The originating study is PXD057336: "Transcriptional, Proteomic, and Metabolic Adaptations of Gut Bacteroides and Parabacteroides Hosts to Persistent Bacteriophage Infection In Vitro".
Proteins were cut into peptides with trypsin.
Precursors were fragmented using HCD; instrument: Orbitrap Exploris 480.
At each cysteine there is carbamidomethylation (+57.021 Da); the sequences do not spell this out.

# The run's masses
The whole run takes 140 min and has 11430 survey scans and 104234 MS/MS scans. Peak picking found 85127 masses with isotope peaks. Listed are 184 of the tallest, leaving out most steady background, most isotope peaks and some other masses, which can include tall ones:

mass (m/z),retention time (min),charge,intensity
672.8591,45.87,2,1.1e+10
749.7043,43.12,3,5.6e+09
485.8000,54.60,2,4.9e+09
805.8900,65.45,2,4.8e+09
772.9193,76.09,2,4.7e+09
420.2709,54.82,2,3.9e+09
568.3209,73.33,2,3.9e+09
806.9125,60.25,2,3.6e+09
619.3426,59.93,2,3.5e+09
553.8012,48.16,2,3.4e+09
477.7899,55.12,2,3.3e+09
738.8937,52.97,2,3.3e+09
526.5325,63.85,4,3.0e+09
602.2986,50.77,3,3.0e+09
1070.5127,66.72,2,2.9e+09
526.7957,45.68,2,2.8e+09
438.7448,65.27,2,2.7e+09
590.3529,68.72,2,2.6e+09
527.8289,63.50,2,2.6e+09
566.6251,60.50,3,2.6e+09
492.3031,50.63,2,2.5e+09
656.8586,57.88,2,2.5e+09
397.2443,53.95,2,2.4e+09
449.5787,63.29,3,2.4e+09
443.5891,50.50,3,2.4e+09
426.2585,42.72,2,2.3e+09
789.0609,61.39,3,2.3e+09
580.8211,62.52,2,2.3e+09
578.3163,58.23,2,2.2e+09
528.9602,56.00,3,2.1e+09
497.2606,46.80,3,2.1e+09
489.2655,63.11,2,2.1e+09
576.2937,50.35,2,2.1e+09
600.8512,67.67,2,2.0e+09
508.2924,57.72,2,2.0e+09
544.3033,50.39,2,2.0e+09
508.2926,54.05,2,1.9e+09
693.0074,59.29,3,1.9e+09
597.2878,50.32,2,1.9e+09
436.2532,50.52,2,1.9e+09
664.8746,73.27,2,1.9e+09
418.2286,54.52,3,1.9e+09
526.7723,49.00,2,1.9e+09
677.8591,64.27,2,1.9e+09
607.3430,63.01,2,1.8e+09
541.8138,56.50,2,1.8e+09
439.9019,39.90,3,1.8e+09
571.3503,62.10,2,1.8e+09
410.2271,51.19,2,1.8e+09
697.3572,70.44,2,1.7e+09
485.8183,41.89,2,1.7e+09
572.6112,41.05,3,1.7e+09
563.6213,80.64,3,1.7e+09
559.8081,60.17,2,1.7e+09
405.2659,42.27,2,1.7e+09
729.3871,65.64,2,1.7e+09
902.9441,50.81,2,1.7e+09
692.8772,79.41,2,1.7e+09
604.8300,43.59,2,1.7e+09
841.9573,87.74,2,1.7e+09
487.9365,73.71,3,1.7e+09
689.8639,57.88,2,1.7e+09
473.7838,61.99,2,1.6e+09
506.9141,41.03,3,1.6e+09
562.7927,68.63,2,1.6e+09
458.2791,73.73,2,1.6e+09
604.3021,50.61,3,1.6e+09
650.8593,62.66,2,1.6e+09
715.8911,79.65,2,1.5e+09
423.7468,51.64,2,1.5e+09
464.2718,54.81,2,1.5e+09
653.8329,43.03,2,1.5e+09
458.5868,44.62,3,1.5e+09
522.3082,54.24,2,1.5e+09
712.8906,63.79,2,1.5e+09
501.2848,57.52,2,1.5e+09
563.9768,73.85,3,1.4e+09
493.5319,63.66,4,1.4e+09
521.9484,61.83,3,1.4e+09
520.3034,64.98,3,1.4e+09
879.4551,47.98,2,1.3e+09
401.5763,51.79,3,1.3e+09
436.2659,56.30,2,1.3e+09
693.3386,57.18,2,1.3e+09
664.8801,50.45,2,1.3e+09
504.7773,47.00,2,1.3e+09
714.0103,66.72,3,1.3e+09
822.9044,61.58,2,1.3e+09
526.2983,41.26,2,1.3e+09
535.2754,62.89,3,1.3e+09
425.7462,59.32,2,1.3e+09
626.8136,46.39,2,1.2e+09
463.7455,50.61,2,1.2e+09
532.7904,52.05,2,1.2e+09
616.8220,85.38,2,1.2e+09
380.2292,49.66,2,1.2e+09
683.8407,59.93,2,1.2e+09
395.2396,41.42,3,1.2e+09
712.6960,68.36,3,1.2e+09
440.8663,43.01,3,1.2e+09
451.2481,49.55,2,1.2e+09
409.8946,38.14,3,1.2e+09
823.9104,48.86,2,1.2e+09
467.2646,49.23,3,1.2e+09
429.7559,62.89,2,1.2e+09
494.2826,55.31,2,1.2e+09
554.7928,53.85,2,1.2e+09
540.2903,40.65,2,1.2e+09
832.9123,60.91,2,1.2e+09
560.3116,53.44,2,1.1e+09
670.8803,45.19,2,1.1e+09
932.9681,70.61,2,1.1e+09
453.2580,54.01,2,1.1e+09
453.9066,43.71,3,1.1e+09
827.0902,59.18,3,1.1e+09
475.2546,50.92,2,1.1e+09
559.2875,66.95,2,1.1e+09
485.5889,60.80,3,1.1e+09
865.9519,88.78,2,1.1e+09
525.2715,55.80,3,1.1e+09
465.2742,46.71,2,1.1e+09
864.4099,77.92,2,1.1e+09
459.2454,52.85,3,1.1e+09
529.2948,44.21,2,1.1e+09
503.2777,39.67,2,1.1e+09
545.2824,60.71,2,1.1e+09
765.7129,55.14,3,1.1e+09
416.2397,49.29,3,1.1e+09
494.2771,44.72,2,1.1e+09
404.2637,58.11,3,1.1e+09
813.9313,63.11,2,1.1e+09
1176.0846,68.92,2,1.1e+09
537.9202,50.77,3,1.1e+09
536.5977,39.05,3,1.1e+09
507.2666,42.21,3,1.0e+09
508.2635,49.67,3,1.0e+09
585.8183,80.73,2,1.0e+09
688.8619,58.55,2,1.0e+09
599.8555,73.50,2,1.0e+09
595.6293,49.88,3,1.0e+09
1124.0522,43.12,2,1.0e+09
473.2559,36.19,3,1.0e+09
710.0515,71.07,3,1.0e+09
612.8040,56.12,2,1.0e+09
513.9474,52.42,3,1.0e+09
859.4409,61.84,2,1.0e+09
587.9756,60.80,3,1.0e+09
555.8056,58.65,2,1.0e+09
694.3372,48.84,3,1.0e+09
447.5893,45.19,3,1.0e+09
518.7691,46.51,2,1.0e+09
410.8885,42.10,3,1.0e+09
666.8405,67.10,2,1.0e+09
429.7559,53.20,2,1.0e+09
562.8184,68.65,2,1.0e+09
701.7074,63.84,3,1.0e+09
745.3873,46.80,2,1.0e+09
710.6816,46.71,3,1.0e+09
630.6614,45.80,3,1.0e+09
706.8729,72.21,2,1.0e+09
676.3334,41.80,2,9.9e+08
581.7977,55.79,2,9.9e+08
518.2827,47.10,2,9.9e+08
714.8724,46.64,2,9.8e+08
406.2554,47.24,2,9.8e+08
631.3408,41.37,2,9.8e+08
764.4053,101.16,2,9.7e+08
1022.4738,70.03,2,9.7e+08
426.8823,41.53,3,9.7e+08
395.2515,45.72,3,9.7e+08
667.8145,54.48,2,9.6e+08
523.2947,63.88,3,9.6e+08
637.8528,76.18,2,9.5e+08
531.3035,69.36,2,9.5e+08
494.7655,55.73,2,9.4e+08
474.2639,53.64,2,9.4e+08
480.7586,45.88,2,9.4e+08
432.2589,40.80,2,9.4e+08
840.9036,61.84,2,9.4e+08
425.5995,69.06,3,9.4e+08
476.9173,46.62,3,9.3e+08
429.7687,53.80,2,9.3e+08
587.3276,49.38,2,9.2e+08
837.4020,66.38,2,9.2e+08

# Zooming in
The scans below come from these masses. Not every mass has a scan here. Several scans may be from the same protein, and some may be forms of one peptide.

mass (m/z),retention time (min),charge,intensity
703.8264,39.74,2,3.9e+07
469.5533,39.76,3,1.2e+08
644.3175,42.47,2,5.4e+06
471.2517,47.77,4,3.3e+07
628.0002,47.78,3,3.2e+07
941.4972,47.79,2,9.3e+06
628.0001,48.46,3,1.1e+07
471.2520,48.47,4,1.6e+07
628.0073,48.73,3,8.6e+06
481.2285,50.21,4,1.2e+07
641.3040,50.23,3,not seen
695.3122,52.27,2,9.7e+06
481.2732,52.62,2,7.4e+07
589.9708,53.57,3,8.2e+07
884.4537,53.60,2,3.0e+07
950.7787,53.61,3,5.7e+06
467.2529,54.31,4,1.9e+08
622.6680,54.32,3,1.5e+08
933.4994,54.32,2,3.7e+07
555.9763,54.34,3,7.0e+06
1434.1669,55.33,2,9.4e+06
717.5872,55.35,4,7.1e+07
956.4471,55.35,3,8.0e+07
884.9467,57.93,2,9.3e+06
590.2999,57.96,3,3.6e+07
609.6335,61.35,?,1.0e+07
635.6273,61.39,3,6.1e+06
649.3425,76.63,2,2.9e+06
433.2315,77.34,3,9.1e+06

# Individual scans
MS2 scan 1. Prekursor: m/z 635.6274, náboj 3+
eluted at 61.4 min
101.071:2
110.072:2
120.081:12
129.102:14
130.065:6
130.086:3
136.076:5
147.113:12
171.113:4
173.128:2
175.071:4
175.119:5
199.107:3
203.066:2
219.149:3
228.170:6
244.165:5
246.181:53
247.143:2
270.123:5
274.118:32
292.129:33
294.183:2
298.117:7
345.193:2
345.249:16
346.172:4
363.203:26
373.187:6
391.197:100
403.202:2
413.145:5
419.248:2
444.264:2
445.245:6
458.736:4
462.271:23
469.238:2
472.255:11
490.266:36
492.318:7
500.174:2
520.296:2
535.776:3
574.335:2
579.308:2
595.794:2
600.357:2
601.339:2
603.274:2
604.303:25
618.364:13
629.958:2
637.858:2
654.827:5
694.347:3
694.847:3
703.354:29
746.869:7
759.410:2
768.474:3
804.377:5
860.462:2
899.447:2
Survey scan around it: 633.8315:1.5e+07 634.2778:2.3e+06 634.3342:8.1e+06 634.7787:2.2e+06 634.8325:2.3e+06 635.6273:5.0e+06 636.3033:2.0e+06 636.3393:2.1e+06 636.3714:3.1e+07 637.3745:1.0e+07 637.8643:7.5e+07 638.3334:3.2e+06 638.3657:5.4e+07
What it could be:
1. [Gln->pyro-Glu]-QWDSPTPGHPERDIMR (very strong, 99%)
Source protein: transketolase (DWZ32_19470, A0AB37M8F4, Bacteroides intestinalis)
Fragment ions: 101.07 immonium Q, 110.07 immonium H, 175.12 y1, 270.12 a2, 298.12 b2, 413.15 b3, 458.74 y7²⁺, 500.17 b4, 595.79 y10-NH3²⁺, 604.30 y10²⁺, 629.96 prec-NH3³⁺, 654.83 y11²⁺, 694.35 y12-H2O²⁺, 694.85 y12-H2O²⁺ 13C, 703.35 y12²⁺, 746.87 y13²⁺, 804.38 y14²⁺, 899.45 y7-NH3

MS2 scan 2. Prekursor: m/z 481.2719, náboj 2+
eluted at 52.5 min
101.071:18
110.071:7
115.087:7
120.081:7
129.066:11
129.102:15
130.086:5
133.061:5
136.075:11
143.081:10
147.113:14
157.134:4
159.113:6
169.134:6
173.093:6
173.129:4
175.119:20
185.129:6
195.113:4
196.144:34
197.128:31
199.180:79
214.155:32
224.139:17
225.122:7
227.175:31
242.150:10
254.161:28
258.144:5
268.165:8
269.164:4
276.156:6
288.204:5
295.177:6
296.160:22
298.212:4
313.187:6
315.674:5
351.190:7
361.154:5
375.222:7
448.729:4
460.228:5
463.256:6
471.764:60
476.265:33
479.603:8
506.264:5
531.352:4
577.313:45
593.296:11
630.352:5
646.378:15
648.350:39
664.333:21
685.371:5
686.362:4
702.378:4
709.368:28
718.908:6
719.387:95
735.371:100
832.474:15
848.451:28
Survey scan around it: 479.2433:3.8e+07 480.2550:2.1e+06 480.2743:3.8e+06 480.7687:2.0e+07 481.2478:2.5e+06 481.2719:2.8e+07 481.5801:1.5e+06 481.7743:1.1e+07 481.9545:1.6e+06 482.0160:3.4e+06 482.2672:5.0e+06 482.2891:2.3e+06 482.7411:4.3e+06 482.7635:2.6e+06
What it could be:
1. ILAASMVEK (very strong, 99%)
Source protein: transketolase (DWZ32_19470, A0AB37M8F4, Bacteroides intestinalis)
Fragment ions: 129.10 y1-H2O, 130.09 y1-NH3, 147.11 y1, 199.18 a2, 227.18 b2, 258.14 y2-H2O, 276.16 y2, 298.21 b3, 361.15 int AASM, 375.22 y3, 506.26 y4, 593.30 y5, 664.33 y6, 735.37 y7, 848.45 y8

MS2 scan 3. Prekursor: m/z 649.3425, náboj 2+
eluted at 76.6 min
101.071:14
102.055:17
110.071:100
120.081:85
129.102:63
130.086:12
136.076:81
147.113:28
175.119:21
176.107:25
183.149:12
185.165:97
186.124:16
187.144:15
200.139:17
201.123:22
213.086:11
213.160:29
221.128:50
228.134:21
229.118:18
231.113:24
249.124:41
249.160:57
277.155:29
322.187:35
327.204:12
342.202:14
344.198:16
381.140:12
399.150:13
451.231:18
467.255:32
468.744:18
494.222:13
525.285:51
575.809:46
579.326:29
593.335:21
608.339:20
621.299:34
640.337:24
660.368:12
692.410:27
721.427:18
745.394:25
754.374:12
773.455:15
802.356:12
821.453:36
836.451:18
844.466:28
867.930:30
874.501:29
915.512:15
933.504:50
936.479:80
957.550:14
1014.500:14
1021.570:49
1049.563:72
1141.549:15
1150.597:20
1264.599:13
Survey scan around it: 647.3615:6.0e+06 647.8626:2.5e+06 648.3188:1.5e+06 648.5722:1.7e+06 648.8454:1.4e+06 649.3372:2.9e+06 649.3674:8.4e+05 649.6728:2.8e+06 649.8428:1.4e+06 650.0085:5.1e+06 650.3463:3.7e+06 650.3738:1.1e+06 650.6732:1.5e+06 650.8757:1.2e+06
What it could be:
1. FTLDELKEFR (very strong, 99%)
Source protein: transketolase (DWZ32_19470, A0AB37M8F4, Bacteroides intestinalis)
Fragment ions: 102.06 immonium E, 120.08 immonium F, 175.12 y1, 221.13 a2, 231.11 b2-H2O, 249.12 b2, 322.19 y2, 344.20 b3-H2O, 451.23 y3, 468.74 y7²⁺, 525.29 y8²⁺, 575.81 y9²⁺, 579.33 y4, 640.34 prec-H2O²⁺, 692.41 y5, 821.45 y6, 936.48 y7, 1049.56 y8
Probably mixed in: VINLDKDSEPDIYNAIK/3 at m/z 649.67, with 147.11 y1, 213.16 b2, 327.20 b3, 608.34 y5, 721.43 y6, 836.45 y7, 933.50 y8, 1264.60 y11

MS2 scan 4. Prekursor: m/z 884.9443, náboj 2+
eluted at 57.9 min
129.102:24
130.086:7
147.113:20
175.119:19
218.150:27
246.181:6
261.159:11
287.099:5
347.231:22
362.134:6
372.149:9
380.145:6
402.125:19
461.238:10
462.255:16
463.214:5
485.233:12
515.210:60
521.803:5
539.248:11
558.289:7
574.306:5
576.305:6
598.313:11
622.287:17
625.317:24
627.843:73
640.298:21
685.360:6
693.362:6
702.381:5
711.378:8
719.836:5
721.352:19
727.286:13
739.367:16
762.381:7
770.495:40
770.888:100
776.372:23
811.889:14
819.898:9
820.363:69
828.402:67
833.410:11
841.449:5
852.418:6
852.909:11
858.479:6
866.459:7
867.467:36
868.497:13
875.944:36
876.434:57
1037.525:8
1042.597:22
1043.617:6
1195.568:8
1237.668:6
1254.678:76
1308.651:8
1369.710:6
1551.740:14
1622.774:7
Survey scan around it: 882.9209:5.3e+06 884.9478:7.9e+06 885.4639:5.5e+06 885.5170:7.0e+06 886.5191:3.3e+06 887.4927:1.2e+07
What it could be:
1. IN[Deamidated]GNDPDAIRGALNEAK (very strong, 99%)
Source protein: transketolase (DWZ32_19470, A0AB37M8F4, Bacteroides intestinalis)
Fragment ions: 129.10 y1-H2O, 130.09 y1-NH3, 147.11 y1, 218.15 y2, 287.10 int N[Deamidated]GN, 402.13 int N[Deamidated]GND, 461.24 y4, 515.21 b5, 521.80 y10²⁺, 627.84 y12²⁺, 685.36 y13²⁺, 702.38 y7, 727.29 b7, 762.38 y15-NH3²⁺, 770.89 y15²⁺, 776.37 b15²⁺, 811.89 b16²⁺, 828.40 y16²⁺, 841.45 y8-NH3, 858.48 y8, 875.94 prec-H2O²⁺, 876.43 prec-NH3²⁺, 1042.60 y10, 1195.57 b12, 1254.68 y12, 1308.65 b13, 1369.71 y13, 1551.74 b15, 1622.77 b16

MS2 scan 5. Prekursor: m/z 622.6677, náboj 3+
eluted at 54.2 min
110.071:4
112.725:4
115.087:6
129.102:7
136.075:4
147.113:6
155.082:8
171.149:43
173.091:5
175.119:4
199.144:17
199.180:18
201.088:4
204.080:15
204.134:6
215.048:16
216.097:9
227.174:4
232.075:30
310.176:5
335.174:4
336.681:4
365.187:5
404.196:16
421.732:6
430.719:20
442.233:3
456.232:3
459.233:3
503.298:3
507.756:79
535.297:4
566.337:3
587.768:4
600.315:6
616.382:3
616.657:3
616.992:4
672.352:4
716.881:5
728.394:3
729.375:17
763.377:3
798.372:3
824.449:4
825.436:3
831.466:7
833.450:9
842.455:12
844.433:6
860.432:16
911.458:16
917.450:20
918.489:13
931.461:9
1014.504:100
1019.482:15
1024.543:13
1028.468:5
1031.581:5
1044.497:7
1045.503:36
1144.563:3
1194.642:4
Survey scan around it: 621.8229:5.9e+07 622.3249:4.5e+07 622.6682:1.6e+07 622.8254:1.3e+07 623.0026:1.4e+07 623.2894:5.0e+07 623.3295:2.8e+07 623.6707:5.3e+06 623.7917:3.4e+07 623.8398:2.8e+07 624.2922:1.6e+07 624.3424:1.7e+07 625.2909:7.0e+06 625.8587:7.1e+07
What it could be:
1. AENERPTLIIGHTVMGK (very strong, 99%)
Source protein: transketolase (DWZ32_19470, A0AB37M8F4, Bacteroides intestinalis)
Fragment ions: 110.07 immonium H, 129.10 y1-H2O, 147.11 y1, 173.09 a2, 201.09 b2, 204.13 y2, 335.17 y3, 336.68 y6²⁺, 365.19 y7²⁺, 421.73 y8²⁺, 456.23 b8²⁺, 535.30 y5, 616.66 prec-H2O³⁺, 616.99 prec-NH3³⁺, 672.35 y6, 716.88 b13²⁺, 729.38 y7, 798.37 b7, 824.45 y8-H2O, 825.44 y8-NH3, 833.45 y15²⁺, 842.46 y8, 911.46 b8, 1024.54 b9, 1194.64 b11

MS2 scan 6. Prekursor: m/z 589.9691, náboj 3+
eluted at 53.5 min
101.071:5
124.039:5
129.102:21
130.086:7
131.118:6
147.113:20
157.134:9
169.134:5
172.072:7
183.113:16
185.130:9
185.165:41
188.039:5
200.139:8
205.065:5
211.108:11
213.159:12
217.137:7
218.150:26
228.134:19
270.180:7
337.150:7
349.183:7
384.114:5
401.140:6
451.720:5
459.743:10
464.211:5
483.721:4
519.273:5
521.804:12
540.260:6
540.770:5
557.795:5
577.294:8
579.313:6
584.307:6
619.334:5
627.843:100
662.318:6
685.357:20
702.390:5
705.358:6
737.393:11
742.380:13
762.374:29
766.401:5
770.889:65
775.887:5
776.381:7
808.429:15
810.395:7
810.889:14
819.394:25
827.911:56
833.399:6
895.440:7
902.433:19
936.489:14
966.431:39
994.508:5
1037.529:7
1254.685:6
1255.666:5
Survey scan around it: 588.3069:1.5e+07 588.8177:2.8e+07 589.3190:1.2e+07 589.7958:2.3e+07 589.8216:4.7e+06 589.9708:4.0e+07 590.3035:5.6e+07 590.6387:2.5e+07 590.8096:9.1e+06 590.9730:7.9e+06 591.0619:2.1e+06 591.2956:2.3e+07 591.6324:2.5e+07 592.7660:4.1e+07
Compared with scan 4, the neutral mass is about 0.99 Da lighter. The peaks in common include that scan's y1, y2, y10²⁺, y12, y12²⁺, y13²⁺ and y15²⁺. Shifted by that mass, divided by the ion's charge: scan 4's b15²⁺ to 775.89, y16²⁺ to 827.91.
What it could be:
1. INGNDPDAIRGALNEAK (very strong, 99%)
Source protein: transketolase (DWZ32_19470, A0AB37M8F4, Bacteroides intestinalis)
Fragment ions: 129.10 y1-H2O, 130.09 y1-NH3, 147.11 y1, 157.13 int AI-CO, 172.07 int NG, 185.13 int AI, 200.14 a2, 211.11 b2-NH3, 218.15 y2, 228.13 b2, 401.14 int NGND, 521.80 y10²⁺, 579.31 y11²⁺, 619.33 y12-NH3²⁺, 627.84 y12²⁺, 685.36 y13²⁺, 742.38 y14²⁺, 762.37 y15-NH3²⁺, 770.89 y15²⁺, 775.89 b15²⁺, 819.39 y16-NH3²⁺, 827.91 y16²⁺, 1254.69 y12
Probably mixed in: VIGM[Oxidation]GGALDSSR/2 at m/z 589.79, with 213.16 b2, 270.18 b3, 349.18 y3, 464.21 y4, 577.29 y5, 705.36 y7, 966.43 y10

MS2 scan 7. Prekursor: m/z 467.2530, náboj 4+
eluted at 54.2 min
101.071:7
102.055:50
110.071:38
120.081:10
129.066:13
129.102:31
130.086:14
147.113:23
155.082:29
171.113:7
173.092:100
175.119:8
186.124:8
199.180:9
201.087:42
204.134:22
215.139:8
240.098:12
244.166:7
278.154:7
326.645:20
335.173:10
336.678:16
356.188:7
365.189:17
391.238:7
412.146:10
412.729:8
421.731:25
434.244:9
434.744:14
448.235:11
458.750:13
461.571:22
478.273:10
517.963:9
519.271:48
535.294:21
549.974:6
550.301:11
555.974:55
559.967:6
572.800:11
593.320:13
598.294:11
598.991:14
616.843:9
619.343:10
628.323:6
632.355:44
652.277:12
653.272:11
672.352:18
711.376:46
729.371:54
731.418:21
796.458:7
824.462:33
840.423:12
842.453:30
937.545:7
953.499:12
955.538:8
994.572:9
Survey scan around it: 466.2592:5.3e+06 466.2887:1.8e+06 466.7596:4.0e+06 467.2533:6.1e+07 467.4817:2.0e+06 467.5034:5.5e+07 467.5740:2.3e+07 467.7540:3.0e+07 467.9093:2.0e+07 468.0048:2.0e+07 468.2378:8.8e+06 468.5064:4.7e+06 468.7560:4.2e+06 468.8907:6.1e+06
The same neutral mass as scan 5, at another charge and at about the same time. Shared peaks include that scan's y3, y5, y6, y6²⁺, y7, y7²⁺, y8 and y8²⁺.
What it could be:
1. AENERPTLIIGHTVMGK (very strong, 99%)
Source protein: transketolase (DWZ32_19470, A0AB37M8F4, Bacteroides intestinalis)
Fragment ions: 102.06 immonium E, 110.07 immonium H, 129.10 y1-H2O, 130.09 y1-NH3, 147.11 y1, 171.11 int IG, 173.09 a2, 186.12 y2-H2O, 201.09 b2, 204.13 y2, 215.14 int TL, 335.17 y3, 336.68 y6²⁺, 356.19 y7-H2O²⁺, 365.19 y7²⁺, 412.73 y8-H2O²⁺, 421.73 y8²⁺, 434.24 y4, 478.27 y9²⁺, 517.96 y14³⁺, 535.29 y5, 555.97 y15³⁺, 598.99 y16³⁺, 672.35 y6, 729.37 y7, 842.45 y8, 955.54 y9
Probably mixed in: QQFEHVIALCR/3 at m/z 467.57, with 175.12 y1, 448.24 y3, 519.27 y4, 632.36 y5, 731.42 y6

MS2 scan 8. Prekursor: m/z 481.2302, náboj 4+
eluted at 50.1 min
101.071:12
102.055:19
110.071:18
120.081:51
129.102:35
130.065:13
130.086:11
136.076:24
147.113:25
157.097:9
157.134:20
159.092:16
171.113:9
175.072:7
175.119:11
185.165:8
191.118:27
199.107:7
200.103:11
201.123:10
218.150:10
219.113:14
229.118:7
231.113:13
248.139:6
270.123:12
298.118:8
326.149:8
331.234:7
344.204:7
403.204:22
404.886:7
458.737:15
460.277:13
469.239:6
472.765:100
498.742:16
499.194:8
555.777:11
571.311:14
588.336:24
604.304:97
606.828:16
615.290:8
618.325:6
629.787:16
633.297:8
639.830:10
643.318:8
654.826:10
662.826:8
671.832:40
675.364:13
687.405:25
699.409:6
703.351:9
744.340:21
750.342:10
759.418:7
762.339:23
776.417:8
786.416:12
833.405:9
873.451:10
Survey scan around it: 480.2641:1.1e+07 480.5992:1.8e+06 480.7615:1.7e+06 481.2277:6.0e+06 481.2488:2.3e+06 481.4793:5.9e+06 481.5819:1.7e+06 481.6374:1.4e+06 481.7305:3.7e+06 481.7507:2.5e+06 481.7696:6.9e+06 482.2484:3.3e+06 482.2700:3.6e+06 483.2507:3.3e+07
Relative to scan 1, this peptide measures about 17.03 Da heavier. The peaks in common include that scan's y1, y7²⁺, y10²⁺, y11²⁺ and y12²⁺.
What it could be:
1. QWDSPTPGHPERDIMR (strong, 90%)
Source protein: transketolase (DWZ32_19470, A0AB37M8F4, Bacteroides intestinalis)
Fragment ions: 101.07 a1, 102.06 immonium E, 110.07 immonium H, 159.09 immonium W, 175.12 y1, 298.12 b2-NH3, 403.20 y10³⁺, 458.74 y7²⁺, 469.24 y12³⁺, 499.19 b4-H2O, 555.78 y9²⁺, 604.30 y10²⁺, 654.83 y11²⁺, 703.35 y12²⁺
Probably mixed in: QFVQELAK/2 at m/z 481.77, with 147.11 y1, 218.15 y2, 331.23 y3, 460.28 y4, 588.34 y5, 687.41 y6

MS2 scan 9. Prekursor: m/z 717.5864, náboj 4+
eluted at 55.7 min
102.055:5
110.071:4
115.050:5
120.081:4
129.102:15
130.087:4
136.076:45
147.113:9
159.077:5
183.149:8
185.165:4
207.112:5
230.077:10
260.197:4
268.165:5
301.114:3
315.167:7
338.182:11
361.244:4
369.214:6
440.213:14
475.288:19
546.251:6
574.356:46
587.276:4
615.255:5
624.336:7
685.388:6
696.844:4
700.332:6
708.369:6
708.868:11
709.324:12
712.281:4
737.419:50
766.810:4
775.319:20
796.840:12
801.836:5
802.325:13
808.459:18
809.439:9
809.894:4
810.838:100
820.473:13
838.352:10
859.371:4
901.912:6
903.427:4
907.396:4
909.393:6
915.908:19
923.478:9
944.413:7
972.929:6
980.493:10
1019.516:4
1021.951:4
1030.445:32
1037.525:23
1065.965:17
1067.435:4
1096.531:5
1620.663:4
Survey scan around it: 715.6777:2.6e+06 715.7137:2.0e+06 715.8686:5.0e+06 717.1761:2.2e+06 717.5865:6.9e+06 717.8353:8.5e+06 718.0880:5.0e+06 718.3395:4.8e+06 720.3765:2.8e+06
What it could be:
1. KADGSSYEANCATHGAPLGGDAYVNTIK (very strong, 99%)
Source protein: transketolase (DWZ32_19470, A0AB37M8F4, Bacteroides intestinalis)
Fragment ions: 102.06 immonium E, 110.07 immonium H, 115.05 int GG, 129.10 y1-H2O, 130.09 y1-NH3, 136.08 immonium Y, 147.11 y1, 230.08 int GGD, 260.20 y2, 268.17 int PLG, 301.11 int GGDA, 315.17 b3, 361.24 y3, 369.21 y6²⁺, 440.21 int PLGGD, 475.29 y4, 546.25 b6, 574.36 y5, 624.34 y12²⁺, 737.42 y6, 766.81 b15-NH3²⁺, 775.32 b15²⁺, 801.84 b16-H2O²⁺, 802.33 b16-NH3²⁺, 808.46 y7, 810.84 b16²⁺, 838.35 b8, 859.37 b17²⁺, 907.40 b18-NH3²⁺, 909.39 b9, 915.91 b18²⁺, 923.48 y8, 944.41 b19²⁺, 972.93 b20²⁺, 1019.52 y10-H2O, 1030.45 b21²⁺, 1037.53 y10, 1065.97 b22²⁺, 1620.66 b16

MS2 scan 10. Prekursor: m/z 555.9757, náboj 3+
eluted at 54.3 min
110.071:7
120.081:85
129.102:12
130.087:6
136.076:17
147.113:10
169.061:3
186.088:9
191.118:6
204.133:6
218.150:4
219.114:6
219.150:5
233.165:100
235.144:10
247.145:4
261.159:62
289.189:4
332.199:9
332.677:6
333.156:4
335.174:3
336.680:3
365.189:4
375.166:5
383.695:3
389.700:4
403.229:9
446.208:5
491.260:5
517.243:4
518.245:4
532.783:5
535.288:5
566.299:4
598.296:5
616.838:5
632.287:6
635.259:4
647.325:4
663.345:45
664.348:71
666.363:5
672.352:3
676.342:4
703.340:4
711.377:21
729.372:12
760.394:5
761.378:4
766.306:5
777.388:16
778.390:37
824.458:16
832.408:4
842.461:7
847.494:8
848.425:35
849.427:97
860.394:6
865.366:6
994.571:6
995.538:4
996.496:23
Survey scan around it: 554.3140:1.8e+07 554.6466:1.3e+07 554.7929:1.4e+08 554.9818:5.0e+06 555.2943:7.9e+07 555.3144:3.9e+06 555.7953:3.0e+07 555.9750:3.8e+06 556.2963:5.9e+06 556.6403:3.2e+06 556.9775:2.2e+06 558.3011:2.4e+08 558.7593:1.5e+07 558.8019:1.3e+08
Compared with scan 5, this peptide measures about 200.08 Da lighter. The two peak together, so the shorter may have broken off the longer in the ion source. The peaks in common include that scan's y2, y3, y5, y6, y6²⁺, y7, y7²⁺ and y8. Moved by the same mass, divided by the ion's charge: scan 5's b7 to 598.30 (b5 here), b8 to 711.38 (b6 here), b9 to 824.46 (b7 here), b11 to 994.57 (b9 here), b13²⁺ to 616.84 (b11²⁺ here).
What it could be:
1. NERPTLIIGHTVMGK (strong, 90%)
Source protein: transketolase (DWZ32_19470, A0AB37M8F4, Bacteroides intestinalis)
Fragment ions: 110.07 immonium H, 129.10 y1-H2O, 130.09 y1-NH3, 147.11 y1, 204.13 y2, 335.17 y3, 336.68 y6²⁺, 365.19 y7²⁺, 535.29 y5, 598.30 b5, 616.84 b11²⁺, 666.36 b12²⁺, 672.35 y6, 711.38 b6, 729.37 y7, 760.39 b14²⁺, 824.46 b7, 842.46 y8, 994.57 b9

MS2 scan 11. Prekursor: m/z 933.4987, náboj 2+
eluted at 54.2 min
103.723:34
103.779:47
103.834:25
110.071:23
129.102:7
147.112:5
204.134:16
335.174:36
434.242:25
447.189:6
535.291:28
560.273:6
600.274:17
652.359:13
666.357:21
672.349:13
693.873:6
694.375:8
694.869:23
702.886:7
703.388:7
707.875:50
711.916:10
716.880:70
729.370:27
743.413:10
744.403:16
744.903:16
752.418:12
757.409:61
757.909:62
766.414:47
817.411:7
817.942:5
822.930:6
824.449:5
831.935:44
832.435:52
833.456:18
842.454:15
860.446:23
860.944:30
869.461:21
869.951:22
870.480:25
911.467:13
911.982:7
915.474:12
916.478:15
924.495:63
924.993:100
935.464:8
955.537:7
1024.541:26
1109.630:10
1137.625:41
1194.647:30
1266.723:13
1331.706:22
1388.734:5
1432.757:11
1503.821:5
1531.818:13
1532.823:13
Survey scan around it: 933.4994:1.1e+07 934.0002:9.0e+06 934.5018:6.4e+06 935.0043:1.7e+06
Same neutral mass as scan 7, at another charge and at about the same time. Shared peaks include that scan's y2, y3, y4, y5, y6, y7, y8 and y9.
What it could be:
1. AENERPTLIIGHTVMGK (very strong, 99%)
Source protein: transketolase (DWZ32_19470, A0AB37M8F4, Bacteroides intestinalis)
Fragment ions: 110.07 immonium H, 129.10 y1-H2O, 147.11 y1, 204.13 y2, 335.17 y3, 434.24 y4, 535.29 y5, 600.27 b5, 666.36 b12²⁺, 672.35 y6, 707.88 b13-H2O²⁺, 711.92 y13²⁺, 716.88 b13²⁺, 729.37 y7, 757.41 b14-H2O²⁺, 757.91 b14-H2O²⁺ 13C, 766.41 b14²⁺, 822.93 b15-H2O²⁺, 824.45 y8-H2O, 831.94 b15²⁺, 832.44 b15²⁺ 13C, 833.46 y15²⁺, 842.45 y8, 860.45 b16²⁺, 860.94 b16²⁺ 13C, 924.50 prec-H2O²⁺, 924.99 prec-NH3²⁺, 955.54 y9, 1024.54 b9, 1109.63 a10, 1137.63 b10, 1194.65 b11, 1266.72 y12, 1331.71 b12, 1432.76 b13, 1503.82 a14, 1531.82 b14, 1532.82 b14 13C

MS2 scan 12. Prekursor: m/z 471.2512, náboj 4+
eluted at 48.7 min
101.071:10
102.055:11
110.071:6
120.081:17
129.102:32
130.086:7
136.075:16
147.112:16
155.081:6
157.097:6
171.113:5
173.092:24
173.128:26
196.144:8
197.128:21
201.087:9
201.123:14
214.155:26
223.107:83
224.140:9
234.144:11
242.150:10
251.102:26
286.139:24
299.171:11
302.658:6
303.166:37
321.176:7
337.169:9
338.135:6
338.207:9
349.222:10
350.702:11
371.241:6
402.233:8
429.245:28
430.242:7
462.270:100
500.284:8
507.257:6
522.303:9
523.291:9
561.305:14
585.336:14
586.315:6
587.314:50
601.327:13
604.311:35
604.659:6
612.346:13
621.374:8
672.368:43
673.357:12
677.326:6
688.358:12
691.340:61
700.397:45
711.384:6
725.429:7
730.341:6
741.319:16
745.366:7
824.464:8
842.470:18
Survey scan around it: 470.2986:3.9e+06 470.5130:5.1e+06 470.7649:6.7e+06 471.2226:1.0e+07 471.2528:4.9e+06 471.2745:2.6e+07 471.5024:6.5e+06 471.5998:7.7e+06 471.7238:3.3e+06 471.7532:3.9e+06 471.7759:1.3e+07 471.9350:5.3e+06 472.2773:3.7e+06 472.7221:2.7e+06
Compared with scan 7, this peptide measures about 15.99 Da heavier. The peaks in common include that scan's b2 and y1. Moved by the same mass, divided by the ion's charge: that scan's y7 to 745.37, y14³⁺ to 523.29, y15³⁺ to 561.31, y16³⁺ to 604.31.
What it could be:
1. AENERPTLIIGHTVM[Oxidation]GK (strong, 90%)
Source protein: transketolase (DWZ32_19470, A0AB37M8F4, Bacteroides intestinalis)
Fragment ions: 102.06 immonium E, 110.07 immonium H, 129.10 y1-H2O, 130.09 y1-NH3, 147.11 y1, 173.09 a2, 201.09 b2, 523.29 y14³⁺, 561.31 y15³⁺, 604.31 y16³⁺, 745.37 y7
Probably mixed in: SYSPWSSK/2 at m/z 471.22, with 234.14 y2, 251.10 b2, 321.18 y3, 338.14 b3, 507.26 y4, 691.34 y6

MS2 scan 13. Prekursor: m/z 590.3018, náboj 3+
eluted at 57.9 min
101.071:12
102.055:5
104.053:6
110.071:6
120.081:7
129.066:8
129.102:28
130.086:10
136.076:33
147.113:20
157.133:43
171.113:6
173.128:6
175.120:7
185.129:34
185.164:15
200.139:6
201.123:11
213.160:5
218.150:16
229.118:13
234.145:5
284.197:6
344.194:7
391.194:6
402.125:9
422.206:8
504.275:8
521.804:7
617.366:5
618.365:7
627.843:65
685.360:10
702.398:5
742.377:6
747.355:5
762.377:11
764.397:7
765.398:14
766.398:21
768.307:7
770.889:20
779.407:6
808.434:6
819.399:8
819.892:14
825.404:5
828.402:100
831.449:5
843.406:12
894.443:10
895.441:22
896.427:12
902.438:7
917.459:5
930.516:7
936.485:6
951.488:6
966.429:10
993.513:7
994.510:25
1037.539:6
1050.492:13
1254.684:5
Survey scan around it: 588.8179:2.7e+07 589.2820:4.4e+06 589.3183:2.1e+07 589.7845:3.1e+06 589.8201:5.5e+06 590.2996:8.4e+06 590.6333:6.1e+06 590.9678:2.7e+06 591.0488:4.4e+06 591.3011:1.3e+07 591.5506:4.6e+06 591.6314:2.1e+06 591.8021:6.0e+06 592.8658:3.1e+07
The same neutral mass as scan 4, in a different charge state and at about the same time. Shared peaks include scan 4's y1, y2, y10²⁺, y12, y12²⁺, y13²⁺, y15²⁺ and y16²⁺.
What it could be:
1. IN[Deamidated]GNDPDAIRGALNEAK (very strong, 99%)
Source protein: transketolase (DWZ32_19470, A0AB37M8F4, Bacteroides intestinalis)
Fragment ions: 102.06 immonium E, 129.10 y1-H2O, 130.09 y1-NH3, 147.11 y1, 200.14 y2-H2O, 201.12 a2, 218.15 y2, 229.12 b2, 402.13 int N[Deamidated]GND, 521.80 y10²⁺, 627.84 y12²⁺, 685.36 y13²⁺, 742.38 y14²⁺, 762.38 y15-NH3²⁺, 770.89 y15²⁺, 819.40 y16-H2O²⁺, 819.89 y16-NH3²⁺, 828.40 y16²⁺, 1050.49 b10-NH3, 1254.68 y12

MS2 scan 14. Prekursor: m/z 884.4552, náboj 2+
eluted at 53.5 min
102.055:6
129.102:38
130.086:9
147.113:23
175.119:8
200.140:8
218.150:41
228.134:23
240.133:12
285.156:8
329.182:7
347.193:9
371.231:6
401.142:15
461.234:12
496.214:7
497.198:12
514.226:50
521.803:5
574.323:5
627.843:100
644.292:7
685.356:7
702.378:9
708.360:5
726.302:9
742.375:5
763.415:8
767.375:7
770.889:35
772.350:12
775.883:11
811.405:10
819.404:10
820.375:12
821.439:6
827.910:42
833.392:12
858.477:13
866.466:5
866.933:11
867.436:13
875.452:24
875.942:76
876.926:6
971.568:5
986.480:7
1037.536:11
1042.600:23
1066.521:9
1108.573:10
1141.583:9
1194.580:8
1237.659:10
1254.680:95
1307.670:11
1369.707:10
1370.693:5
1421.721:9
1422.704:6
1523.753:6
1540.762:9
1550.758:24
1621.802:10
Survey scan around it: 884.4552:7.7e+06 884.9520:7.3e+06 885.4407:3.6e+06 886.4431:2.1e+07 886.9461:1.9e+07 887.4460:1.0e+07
Same neutral mass as scan 6, in a different charge state and at about the same time. Shared peaks include that scan's y2, y10²⁺, y12, y12²⁺, y13²⁺, y14²⁺, y15²⁺ and y16²⁺.
What it could be:
1. INGNDPDAIRGALNEAK (very strong, 99%)
Source protein: transketolase (DWZ32_19470, A0AB37M8F4, Bacteroides intestinalis)
Fragment ions: 102.06 immonium E, 129.10 y1-H2O, 130.09 y1-NH3, 147.11 y1, 200.14 a2, 218.15 y2, 228.13 b2, 285.16 b3, 329.18 y3-H2O, 347.19 y3, 401.14 int NGND, 461.23 y4, 496.21 b5-H2O, 497.20 b5-NH3, 514.23 b5, 521.80 y10²⁺, 574.32 y5, 627.84 y12²⁺, 685.36 y13²⁺, 702.38 y7, 726.30 b7, 742.38 y14²⁺, 767.38 b15-NH3²⁺, 770.89 y15²⁺, 775.88 b15²⁺, 811.41 b16²⁺, 819.40 y16-NH3²⁺, 827.91 y16²⁺, 858.48 y8, 875.45 prec-H2O²⁺, 875.94 prec-NH3²⁺, 971.57 y9, 1042.60 y10, 1066.52 b10, 1194.58 b12, 1237.66 y12-NH3, 1254.68 y12, 1307.67 b13, 1369.71 y13, 1421.72 b14, 1523.75 y15-NH3, 1540.76 y15, 1550.76 b15, 1621.80 b16

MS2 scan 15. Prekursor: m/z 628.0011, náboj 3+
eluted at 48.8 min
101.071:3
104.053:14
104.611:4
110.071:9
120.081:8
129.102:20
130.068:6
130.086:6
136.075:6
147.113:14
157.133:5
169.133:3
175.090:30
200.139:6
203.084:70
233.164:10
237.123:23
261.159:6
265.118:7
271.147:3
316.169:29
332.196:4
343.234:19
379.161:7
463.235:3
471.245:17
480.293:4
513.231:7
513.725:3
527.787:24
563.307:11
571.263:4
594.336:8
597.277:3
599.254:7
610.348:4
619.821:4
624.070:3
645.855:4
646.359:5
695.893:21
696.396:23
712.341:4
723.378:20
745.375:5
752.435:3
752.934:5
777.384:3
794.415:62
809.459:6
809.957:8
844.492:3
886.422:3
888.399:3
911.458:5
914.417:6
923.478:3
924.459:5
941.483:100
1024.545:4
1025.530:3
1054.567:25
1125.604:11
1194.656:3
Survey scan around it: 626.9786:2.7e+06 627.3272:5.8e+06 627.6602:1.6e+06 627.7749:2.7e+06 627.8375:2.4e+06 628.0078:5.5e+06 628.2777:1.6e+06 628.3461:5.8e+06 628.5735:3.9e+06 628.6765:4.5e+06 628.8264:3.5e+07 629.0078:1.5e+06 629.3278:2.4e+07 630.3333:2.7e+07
Compared with scan 11, the neutral mass is about 16.00 Da heavier. Recurring here: that scan's b9, b11 and y1. Moved by the same mass: that scan's y7 to 745.38.
What it could be:
1. AENERPTLIIGHTVM[Oxidation]GK (strong, 90%)
Source protein: transketolase (DWZ32_19470, A0AB37M8F4, Bacteroides intestinalis)
Fragment ions: 104.05 immonium M, 110.07 immonium H, 129.10 y1-H2O, 130.09 y1-NH3, 147.11 y1, 745.38 y7, 911.46 b8, 1024.55 b9, 1194.66 b11

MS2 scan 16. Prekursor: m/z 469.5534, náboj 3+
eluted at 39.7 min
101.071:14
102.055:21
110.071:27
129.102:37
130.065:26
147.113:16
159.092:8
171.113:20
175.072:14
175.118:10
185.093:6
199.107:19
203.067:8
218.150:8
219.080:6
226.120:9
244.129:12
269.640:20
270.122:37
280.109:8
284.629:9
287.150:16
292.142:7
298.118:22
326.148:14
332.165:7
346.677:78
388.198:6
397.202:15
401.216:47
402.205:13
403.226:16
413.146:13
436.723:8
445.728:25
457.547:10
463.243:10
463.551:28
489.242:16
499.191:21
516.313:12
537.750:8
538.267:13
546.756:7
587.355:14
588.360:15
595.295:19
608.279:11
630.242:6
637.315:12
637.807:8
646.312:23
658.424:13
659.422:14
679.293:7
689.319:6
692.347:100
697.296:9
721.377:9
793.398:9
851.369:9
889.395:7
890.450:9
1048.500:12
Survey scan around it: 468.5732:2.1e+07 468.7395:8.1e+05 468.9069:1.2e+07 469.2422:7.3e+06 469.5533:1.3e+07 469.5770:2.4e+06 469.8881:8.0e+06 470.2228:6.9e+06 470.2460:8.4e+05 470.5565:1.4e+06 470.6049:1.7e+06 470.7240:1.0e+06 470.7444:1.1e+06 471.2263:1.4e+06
Relative to scan 8, this peptide measures about 515.25 Da lighter. Recurring here: that scan's y1. Moved by the same mass, divided by the ion's charge: that scan's y10²⁺ to 346.68 (y6²⁺ here), y11²⁺ to 397.20 (y7²⁺ here), y12²⁺ to 445.73 (y8²⁺ here).
What it could be:
1. QWDSPTPGHPER (very strong, 99%)
Source protein: transketolase (DWZ32_19470, A0AB37M8F4, Bacteroides intestinalis)
Fragment ions: 101.07 a1, 102.06 immonium E, 110.07 immonium H, 159.09 immonium W, 171.11 int PT-CO, 175.07 int DS-CO, 175.12 y1, 185.09 int SP, 199.11 int PT, 203.07 int DS, 269.64 y4²⁺, 287.15 a2, 292.14 int PGH, 298.12 b2-NH3, 346.68 y6²⁺, 388.20 y7-H2O²⁺, 397.20 y7²⁺, 401.22 y3, 413.15 b3-NH3, 436.72 y8-H2O²⁺, 445.73 y8²⁺, 463.55 prec-H2O³⁺, 489.24 y9²⁺, 499.19 b4-H2O, 537.75 y10-H2O²⁺, 538.27 y4, 546.76 y10²⁺, 595.30 y5, 692.35 y6, 697.30 b6-H2O, 793.40 y7, 851.37 b8-H2O, 890.45 y8

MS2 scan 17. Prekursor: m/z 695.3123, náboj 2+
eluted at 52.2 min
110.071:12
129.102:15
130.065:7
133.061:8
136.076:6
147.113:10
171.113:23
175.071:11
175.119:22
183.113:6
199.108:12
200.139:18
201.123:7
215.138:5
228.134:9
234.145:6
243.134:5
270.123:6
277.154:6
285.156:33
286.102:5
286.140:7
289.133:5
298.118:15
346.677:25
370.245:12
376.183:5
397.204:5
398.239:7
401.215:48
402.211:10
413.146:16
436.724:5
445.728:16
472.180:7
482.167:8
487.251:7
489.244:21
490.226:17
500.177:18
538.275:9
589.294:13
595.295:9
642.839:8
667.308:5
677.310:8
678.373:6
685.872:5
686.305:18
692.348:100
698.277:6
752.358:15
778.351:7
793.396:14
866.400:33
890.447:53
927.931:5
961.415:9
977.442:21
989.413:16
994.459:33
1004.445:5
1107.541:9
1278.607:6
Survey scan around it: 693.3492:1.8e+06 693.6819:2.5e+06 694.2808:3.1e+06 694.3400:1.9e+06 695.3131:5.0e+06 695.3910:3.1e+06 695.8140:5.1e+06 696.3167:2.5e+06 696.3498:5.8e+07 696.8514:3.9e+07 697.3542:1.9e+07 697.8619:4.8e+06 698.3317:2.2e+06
Compared with scan 16, this peptide measures about 17.03 Da lighter. Shared peaks include scan 16's y5, y6, y6²⁺, y7, y7²⁺, y8, y8²⁺ and y9²⁺.
What it could be:
1. [Gln->pyro-Glu]-QWDSPTPGHPER (very strong, 99%)
Source protein: transketolase (DWZ32_19470, A0AB37M8F4, Bacteroides intestinalis)
Fragment ions: 110.07 immonium H, 171.11 int PT-CO, 175.12 y1, 199.11 int PT, 270.12 a2, 286.14 int SPT, 298.12 b2, 346.68 y6²⁺, 397.20 y7²⁺, 401.22 y3, 413.15 b3, 436.72 y8-H2O²⁺, 445.73 y8²⁺, 472.18 a4, 482.17 b4-H2O, 489.24 y9²⁺, 500.18 b4, 538.28 y4, 595.30 y5, 686.31 prec-H2O²⁺, 692.35 y6, 698.28 b6, 793.40 y7, 890.45 y8, 961.42 a9, 989.41 b9

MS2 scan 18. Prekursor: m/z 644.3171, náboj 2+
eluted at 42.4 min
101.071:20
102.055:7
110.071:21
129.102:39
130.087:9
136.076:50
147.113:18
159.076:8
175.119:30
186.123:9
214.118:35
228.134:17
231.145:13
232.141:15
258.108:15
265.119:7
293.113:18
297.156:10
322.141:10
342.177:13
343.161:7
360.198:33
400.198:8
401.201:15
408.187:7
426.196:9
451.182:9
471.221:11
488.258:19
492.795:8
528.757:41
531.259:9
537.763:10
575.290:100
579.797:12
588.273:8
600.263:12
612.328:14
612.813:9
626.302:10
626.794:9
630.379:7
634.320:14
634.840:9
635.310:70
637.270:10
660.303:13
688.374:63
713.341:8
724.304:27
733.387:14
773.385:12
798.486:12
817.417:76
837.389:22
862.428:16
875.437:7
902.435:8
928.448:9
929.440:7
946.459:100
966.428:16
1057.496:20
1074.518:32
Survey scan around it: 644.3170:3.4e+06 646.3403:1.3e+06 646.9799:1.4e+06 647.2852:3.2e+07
What it could be:
1. GGVQEEISQGAGR (very strong, 99%)
Source protein: transketolase (DWZ32_19470, A0AB37M8F4, Bacteroides intestinalis)
Fragment ions: 101.07 immonium Q, 102.06 immonium E, 175.12 y1, 186.12 a3, 214.12 b3, 228.13 int VQ, 232.14 y2, 258.11 int QE, 342.18 b4, 360.20 y4, 471.22 b5, 488.26 y5, 528.76 y10-H2O²⁺, 537.76 y10²⁺, 575.29 y6, 600.26 b6, 635.31 prec-H2O²⁺, 688.37 y7, 713.34 b7, 817.42 y8, 929.44 y9-NH3, 946.46 y9, 1057.50 y10-NH3, 1074.52 y10

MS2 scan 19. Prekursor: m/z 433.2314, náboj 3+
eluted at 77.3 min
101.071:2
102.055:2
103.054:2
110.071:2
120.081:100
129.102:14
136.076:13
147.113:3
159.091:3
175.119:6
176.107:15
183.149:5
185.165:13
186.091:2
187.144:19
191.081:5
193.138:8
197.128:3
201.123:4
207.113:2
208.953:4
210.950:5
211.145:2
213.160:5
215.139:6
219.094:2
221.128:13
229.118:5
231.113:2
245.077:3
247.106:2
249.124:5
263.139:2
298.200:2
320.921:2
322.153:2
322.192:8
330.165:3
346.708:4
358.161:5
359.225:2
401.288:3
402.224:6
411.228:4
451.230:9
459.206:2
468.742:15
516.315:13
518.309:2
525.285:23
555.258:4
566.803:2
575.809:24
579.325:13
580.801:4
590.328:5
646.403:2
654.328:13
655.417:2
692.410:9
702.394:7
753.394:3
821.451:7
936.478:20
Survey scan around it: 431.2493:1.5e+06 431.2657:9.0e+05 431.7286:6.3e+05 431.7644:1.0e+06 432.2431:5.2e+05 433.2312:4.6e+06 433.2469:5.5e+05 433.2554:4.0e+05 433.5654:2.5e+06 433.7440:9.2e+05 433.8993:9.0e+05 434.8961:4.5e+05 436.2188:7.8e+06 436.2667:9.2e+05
The same neutral mass as scan 3, at another charge. Shared peaks include scan 3's y3, y4, y5, y6, y7, y7²⁺, y8²⁺ and y9²⁺.
What it could be:
1. FTLDELKEFR (very strong, 99%)
Source protein: transketolase (DWZ32_19470, A0AB37M8F4, Bacteroides intestinalis)
Fragment ions: 102.06 immonium E, 120.08 immonium F, 175.12 y1, 187.14 int TL-CO, 197.13 int TL-H2O, 201.12 int LD-CO, 215.14 int TL, 221.13 a2, 229.12 int LD, 231.11 b2-H2O, 245.08 int DE, 249.12 b2, 330.17 int TLD, 346.71 y5²⁺, 358.16 int LDE, 402.22 y6-H2O²⁺, 411.23 y6²⁺, 451.23 y3, 459.21 int TLDE, 468.74 y7²⁺, 525.29 y8²⁺, 566.80 y9-H2O²⁺, 575.81 y9²⁺, 579.33 y4, 692.41 y5, 821.45 y6, 936.48 y7

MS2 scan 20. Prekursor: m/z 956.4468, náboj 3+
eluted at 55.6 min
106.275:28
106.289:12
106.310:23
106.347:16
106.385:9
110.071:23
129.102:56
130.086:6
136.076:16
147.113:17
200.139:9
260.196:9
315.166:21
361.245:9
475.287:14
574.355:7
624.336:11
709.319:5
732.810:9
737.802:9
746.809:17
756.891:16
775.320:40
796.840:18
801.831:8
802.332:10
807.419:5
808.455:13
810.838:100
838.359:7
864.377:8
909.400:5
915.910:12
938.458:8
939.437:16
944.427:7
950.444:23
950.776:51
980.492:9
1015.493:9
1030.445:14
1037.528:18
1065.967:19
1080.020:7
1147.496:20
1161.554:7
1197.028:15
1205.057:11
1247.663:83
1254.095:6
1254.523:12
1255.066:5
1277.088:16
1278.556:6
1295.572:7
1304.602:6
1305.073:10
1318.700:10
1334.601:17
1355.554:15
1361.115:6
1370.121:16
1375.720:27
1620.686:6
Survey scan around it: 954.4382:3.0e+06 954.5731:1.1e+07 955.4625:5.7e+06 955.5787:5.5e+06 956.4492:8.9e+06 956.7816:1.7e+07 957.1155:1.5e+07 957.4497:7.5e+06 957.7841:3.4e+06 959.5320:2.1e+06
The same neutral mass as scan 9, in a different charge state and at about the same time. Recurring here: scan 9's y1, y2, y3, y4, y5, y7, y10 and y12²⁺.
What it could be:
1. KADGSSYEANCATHGAPLGGDAYVNTIK (very strong, 99%)
Source protein: transketolase (DWZ32_19470, A0AB37M8F4, Bacteroides intestinalis)
Fragment ions: 110.07 immonium H, 129.10 y1-H2O, 130.09 y1-NH3, 136.08 immonium Y, 147.11 y1, 200.14 b2, 260.20 y2, 315.17 b3, 361.25 y3, 475.29 y4, 574.36 y5, 624.34 y12²⁺, 709.32 b7, 737.80 b14-H2O²⁺, 746.81 b14²⁺, 756.89 y15²⁺, 775.32 b15²⁺, 801.83 b16-H2O²⁺, 802.33 b16-NH3²⁺, 807.42 y16²⁺, 808.46 y7, 810.84 b16²⁺, 838.36 b8, 909.40 b9, 915.91 b18²⁺, 944.43 b19²⁺, 950.44 prec-H2O³⁺, 950.78 prec-NH3³⁺, 1015.49 y20²⁺, 1030.45 b21²⁺, 1037.53 y10, 1065.97 b22²⁺, 1080.02 y21²⁺, 1147.50 b23²⁺, 1161.55 y22²⁺, 1197.03 b24²⁺, 1205.06 y23²⁺, 1247.66 y12, 1277.09 y25²⁺, 1295.57 b26-H2O²⁺, 1318.70 y13, 1334.60 y26²⁺, 1355.55 b13, 1361.12 b27²⁺, 1370.12 y27²⁺, 1375.72 y14, 1620.69 b16

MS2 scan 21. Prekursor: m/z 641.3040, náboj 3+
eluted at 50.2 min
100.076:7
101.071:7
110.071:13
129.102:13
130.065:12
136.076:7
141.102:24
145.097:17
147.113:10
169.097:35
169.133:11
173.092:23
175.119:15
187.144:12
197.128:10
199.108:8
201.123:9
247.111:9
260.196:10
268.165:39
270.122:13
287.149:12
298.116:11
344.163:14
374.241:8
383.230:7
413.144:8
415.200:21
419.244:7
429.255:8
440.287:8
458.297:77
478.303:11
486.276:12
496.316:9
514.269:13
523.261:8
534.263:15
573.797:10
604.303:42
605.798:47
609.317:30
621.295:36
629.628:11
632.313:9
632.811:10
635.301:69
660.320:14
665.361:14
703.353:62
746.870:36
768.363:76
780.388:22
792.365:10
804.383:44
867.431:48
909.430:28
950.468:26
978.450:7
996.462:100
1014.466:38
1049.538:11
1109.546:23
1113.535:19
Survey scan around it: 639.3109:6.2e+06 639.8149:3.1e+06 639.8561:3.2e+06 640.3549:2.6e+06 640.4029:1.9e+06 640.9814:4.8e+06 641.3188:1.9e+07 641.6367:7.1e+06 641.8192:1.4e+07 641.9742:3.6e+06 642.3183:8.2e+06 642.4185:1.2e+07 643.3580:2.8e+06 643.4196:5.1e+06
The same neutral mass as scan 8, at another charge and at about the same time. Shared peaks include that scan's y1, y10²⁺ and y12²⁺.
What it could be:
1. QWDSPTPGHPERDIMR (strong, 90%)
Source protein: transketolase (DWZ32_19470, A0AB37M8F4, Bacteroides intestinalis)
Fragment ions: 101.07 a1, 110.07 immonium H, 175.12 y1, 287.15 a2, 298.12 b2-NH3, 413.14 b3-NH3, 419.24 y3, 604.30 y10²⁺, 635.30 prec-H2O³⁺, 703.35 y12²⁺, 746.87 y13²⁺, 804.38 y14²⁺
Probably mixed in: APVM[Oxidation]VFSGTNSR/2 at m/z 641.31, with 169.10 b2, 268.17 b3, 415.20 b4, 514.27 b5, 534.26 y5, 621.30 y6, 768.36 y7, 867.43 y8, 1014.47 y9, 1113.54 y10

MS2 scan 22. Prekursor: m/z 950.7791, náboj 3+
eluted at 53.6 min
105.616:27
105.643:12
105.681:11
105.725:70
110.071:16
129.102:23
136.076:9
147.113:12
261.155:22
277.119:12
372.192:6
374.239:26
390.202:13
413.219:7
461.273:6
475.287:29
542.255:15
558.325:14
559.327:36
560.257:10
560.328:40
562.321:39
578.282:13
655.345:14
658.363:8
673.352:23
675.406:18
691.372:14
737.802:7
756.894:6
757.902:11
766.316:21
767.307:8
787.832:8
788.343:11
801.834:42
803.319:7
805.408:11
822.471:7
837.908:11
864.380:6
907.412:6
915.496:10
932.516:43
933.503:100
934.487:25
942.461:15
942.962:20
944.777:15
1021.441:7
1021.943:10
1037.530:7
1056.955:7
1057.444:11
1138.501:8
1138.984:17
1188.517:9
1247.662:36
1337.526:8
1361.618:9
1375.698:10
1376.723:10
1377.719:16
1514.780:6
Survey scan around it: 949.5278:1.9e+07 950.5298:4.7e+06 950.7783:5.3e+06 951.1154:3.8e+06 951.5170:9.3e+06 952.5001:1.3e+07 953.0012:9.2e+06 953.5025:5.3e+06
What it could be:
1. KADGSSYEAN[Ammonia-loss]CATHGAPLGGDAYVNTIK (very weak, 30%)
Source protein: transketolase (DWZ32_19470, A0AB37M8F4, Bacteroides intestinalis), if the peptide is right
Fragment ions: 110.07 immonium H, 129.10 y1-H2O, 136.08 immonium Y, 147.11 y1, 372.19 b4, 475.29 y4, 756.89 y15²⁺, 907.41 b18²⁺, 944.78 prec-H2O³⁺, 1021.94 b21²⁺, 1037.53 y10, 1057.44 b22²⁺, 1138.98 b23²⁺, 1188.52 b24²⁺, 1247.66 y12, 1361.62 y27²⁺, 1375.70 y14

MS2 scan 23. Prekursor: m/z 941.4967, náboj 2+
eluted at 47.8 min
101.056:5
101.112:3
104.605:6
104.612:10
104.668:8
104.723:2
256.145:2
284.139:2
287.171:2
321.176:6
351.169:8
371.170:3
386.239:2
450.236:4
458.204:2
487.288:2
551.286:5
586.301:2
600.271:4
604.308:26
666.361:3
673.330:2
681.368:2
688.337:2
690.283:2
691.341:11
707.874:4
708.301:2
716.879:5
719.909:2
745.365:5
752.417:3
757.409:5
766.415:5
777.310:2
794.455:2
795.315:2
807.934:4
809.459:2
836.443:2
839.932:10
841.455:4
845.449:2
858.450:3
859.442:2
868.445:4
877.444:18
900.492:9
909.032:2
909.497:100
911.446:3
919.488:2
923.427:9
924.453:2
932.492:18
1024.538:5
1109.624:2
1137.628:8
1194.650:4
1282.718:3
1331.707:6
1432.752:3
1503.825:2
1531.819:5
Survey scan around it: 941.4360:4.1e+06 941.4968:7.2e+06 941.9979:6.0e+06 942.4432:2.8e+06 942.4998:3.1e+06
The same neutral mass as scan 15, in a different charge state. The peaks in common include scan 15's b8, b9, b11 and y7.
What it could be:
1. AENERPTLIIGHTVM[Oxidation]GK (very strong, 99%)
Source protein: transketolase (DWZ32_19470, A0AB37M8F4, Bacteroides intestinalis)
Fragment ions: 287.17 y3-CH4SO, 351.17 y3, 386.24 y4-CH4SO, 450.24 y4, 487.29 y5-CH4SO, 551.29 y5, 600.27 b5, 666.36 b12²⁺, 681.37 y7-CH4SO, 688.34 y6, 707.87 b13-H2O²⁺, 716.88 b13²⁺, 719.91 y13²⁺, 745.37 y7, 757.41 b14-H2O²⁺, 766.42 b14²⁺, 794.46 y8-CH4SO, 809.46 y15-CH4SO²⁺, 839.93 b15²⁺, 841.46 y15²⁺, 858.45 y8, 859.44 b16-H2O²⁺, 868.45 b16²⁺, 909.50 prec-CH4SO²⁺, 911.45 b8, 932.49 prec-H2O²⁺, 1024.54 b9, 1109.62 a10, 1137.63 b10, 1194.65 b11, 1282.72 y12, 1331.71 b12, 1432.75 b13, 1503.83 a14, 1531.82 b14

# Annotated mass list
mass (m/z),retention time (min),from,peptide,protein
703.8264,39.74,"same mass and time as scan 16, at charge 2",QWDSPTPGHPER,transketolase (A0AB37M8F4)
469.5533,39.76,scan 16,QWDSPTPGHPER,transketolase (A0AB37M8F4)
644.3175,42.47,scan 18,GGVQEEISQGAGR,transketolase (A0AB37M8F4)
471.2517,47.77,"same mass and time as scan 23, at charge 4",AENERPTLIIGHTVM[Oxidation]GK,transketolase (A0AB37M8F4)
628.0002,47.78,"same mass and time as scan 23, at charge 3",AENERPTLIIGHTVM[Oxidation]GK,transketolase (A0AB37M8F4)
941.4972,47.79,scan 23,AENERPTLIIGHTVM[Oxidation]GK,transketolase (A0AB37M8F4)
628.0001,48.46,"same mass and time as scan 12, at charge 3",AENERPTLIIGHTVM[Oxidation]GK,transketolase (A0AB37M8F4)
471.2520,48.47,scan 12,AENERPTLIIGHTVM[Oxidation]GK,transketolase (A0AB37M8F4)
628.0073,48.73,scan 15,AENERPTLIIGHTVM[Oxidation]GK,transketolase (A0AB37M8F4)
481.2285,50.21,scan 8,QWDSPTPGHPERDIMR,transketolase (A0AB37M8F4)
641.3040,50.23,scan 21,QWDSPTPGHPERDIMR,transketolase (A0AB37M8F4)
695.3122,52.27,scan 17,[Gln->pyro-Glu]-QWDSPTPGHPER,transketolase (A0AB37M8F4)
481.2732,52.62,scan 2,ILAASMVEK,transketolase (A0AB37M8F4)
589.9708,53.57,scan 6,INGNDPDAIRGALNEAK,transketolase (A0AB37M8F4)
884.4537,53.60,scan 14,INGNDPDAIRGALNEAK,transketolase (A0AB37M8F4)
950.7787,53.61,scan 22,KADGSSYEAN[Ammonia-loss]CATHGAPLGGDAYVNTIK (only a guess),"transketolase (A0AB37M8F4), if the peptide is right"
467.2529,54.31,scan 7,AENERPTLIIGHTVMGK,transketolase (A0AB37M8F4)
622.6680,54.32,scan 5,AENERPTLIIGHTVMGK,transketolase (A0AB37M8F4)
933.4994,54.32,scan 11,AENERPTLIIGHTVMGK,transketolase (A0AB37M8F4)
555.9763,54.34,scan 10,NERPTLIIGHTVMGK,transketolase (A0AB37M8F4)
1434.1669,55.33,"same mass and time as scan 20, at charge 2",KADGSSYEANCATHGAPLGGDAYVNTIK,transketolase (A0AB37M8F4)
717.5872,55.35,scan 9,KADGSSYEANCATHGAPLGGDAYVNTIK,transketolase (A0AB37M8F4)
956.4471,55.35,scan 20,KADGSSYEANCATHGAPLGGDAYVNTIK,transketolase (A0AB37M8F4)
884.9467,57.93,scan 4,IN[Deamidated]GNDPDAIRGALNEAK,transketolase (A0AB37M8F4)
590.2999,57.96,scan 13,IN[Deamidated]GNDPDAIRGALNEAK,transketolase (A0AB37M8F4)
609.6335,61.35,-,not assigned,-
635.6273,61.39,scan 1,[Gln->pyro-Glu]-QWDSPTPGHPERDIMR,transketolase (A0AB37M8F4)
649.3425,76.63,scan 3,FTLDELKEFR,transketolase (A0AB37M8F4)
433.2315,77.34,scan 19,FTLDELKEFR,transketolase (A0AB37M8F4)

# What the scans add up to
- Scans 1, 2, 3, 4, 5, 6, 7, 8, 9, 10, 11, 12, 13, 14, 15, 16, 17, 18, 19, 20, 21 and 23: 9 peptides of transketolase (DWZ32_19470, A0AB37M8F4, Bacteroides intestinalis). These scans cover residues 16-24, 84-109, 154-166, 213-246 and 250-277 of its 669 residues. Scan 22 may belong here too.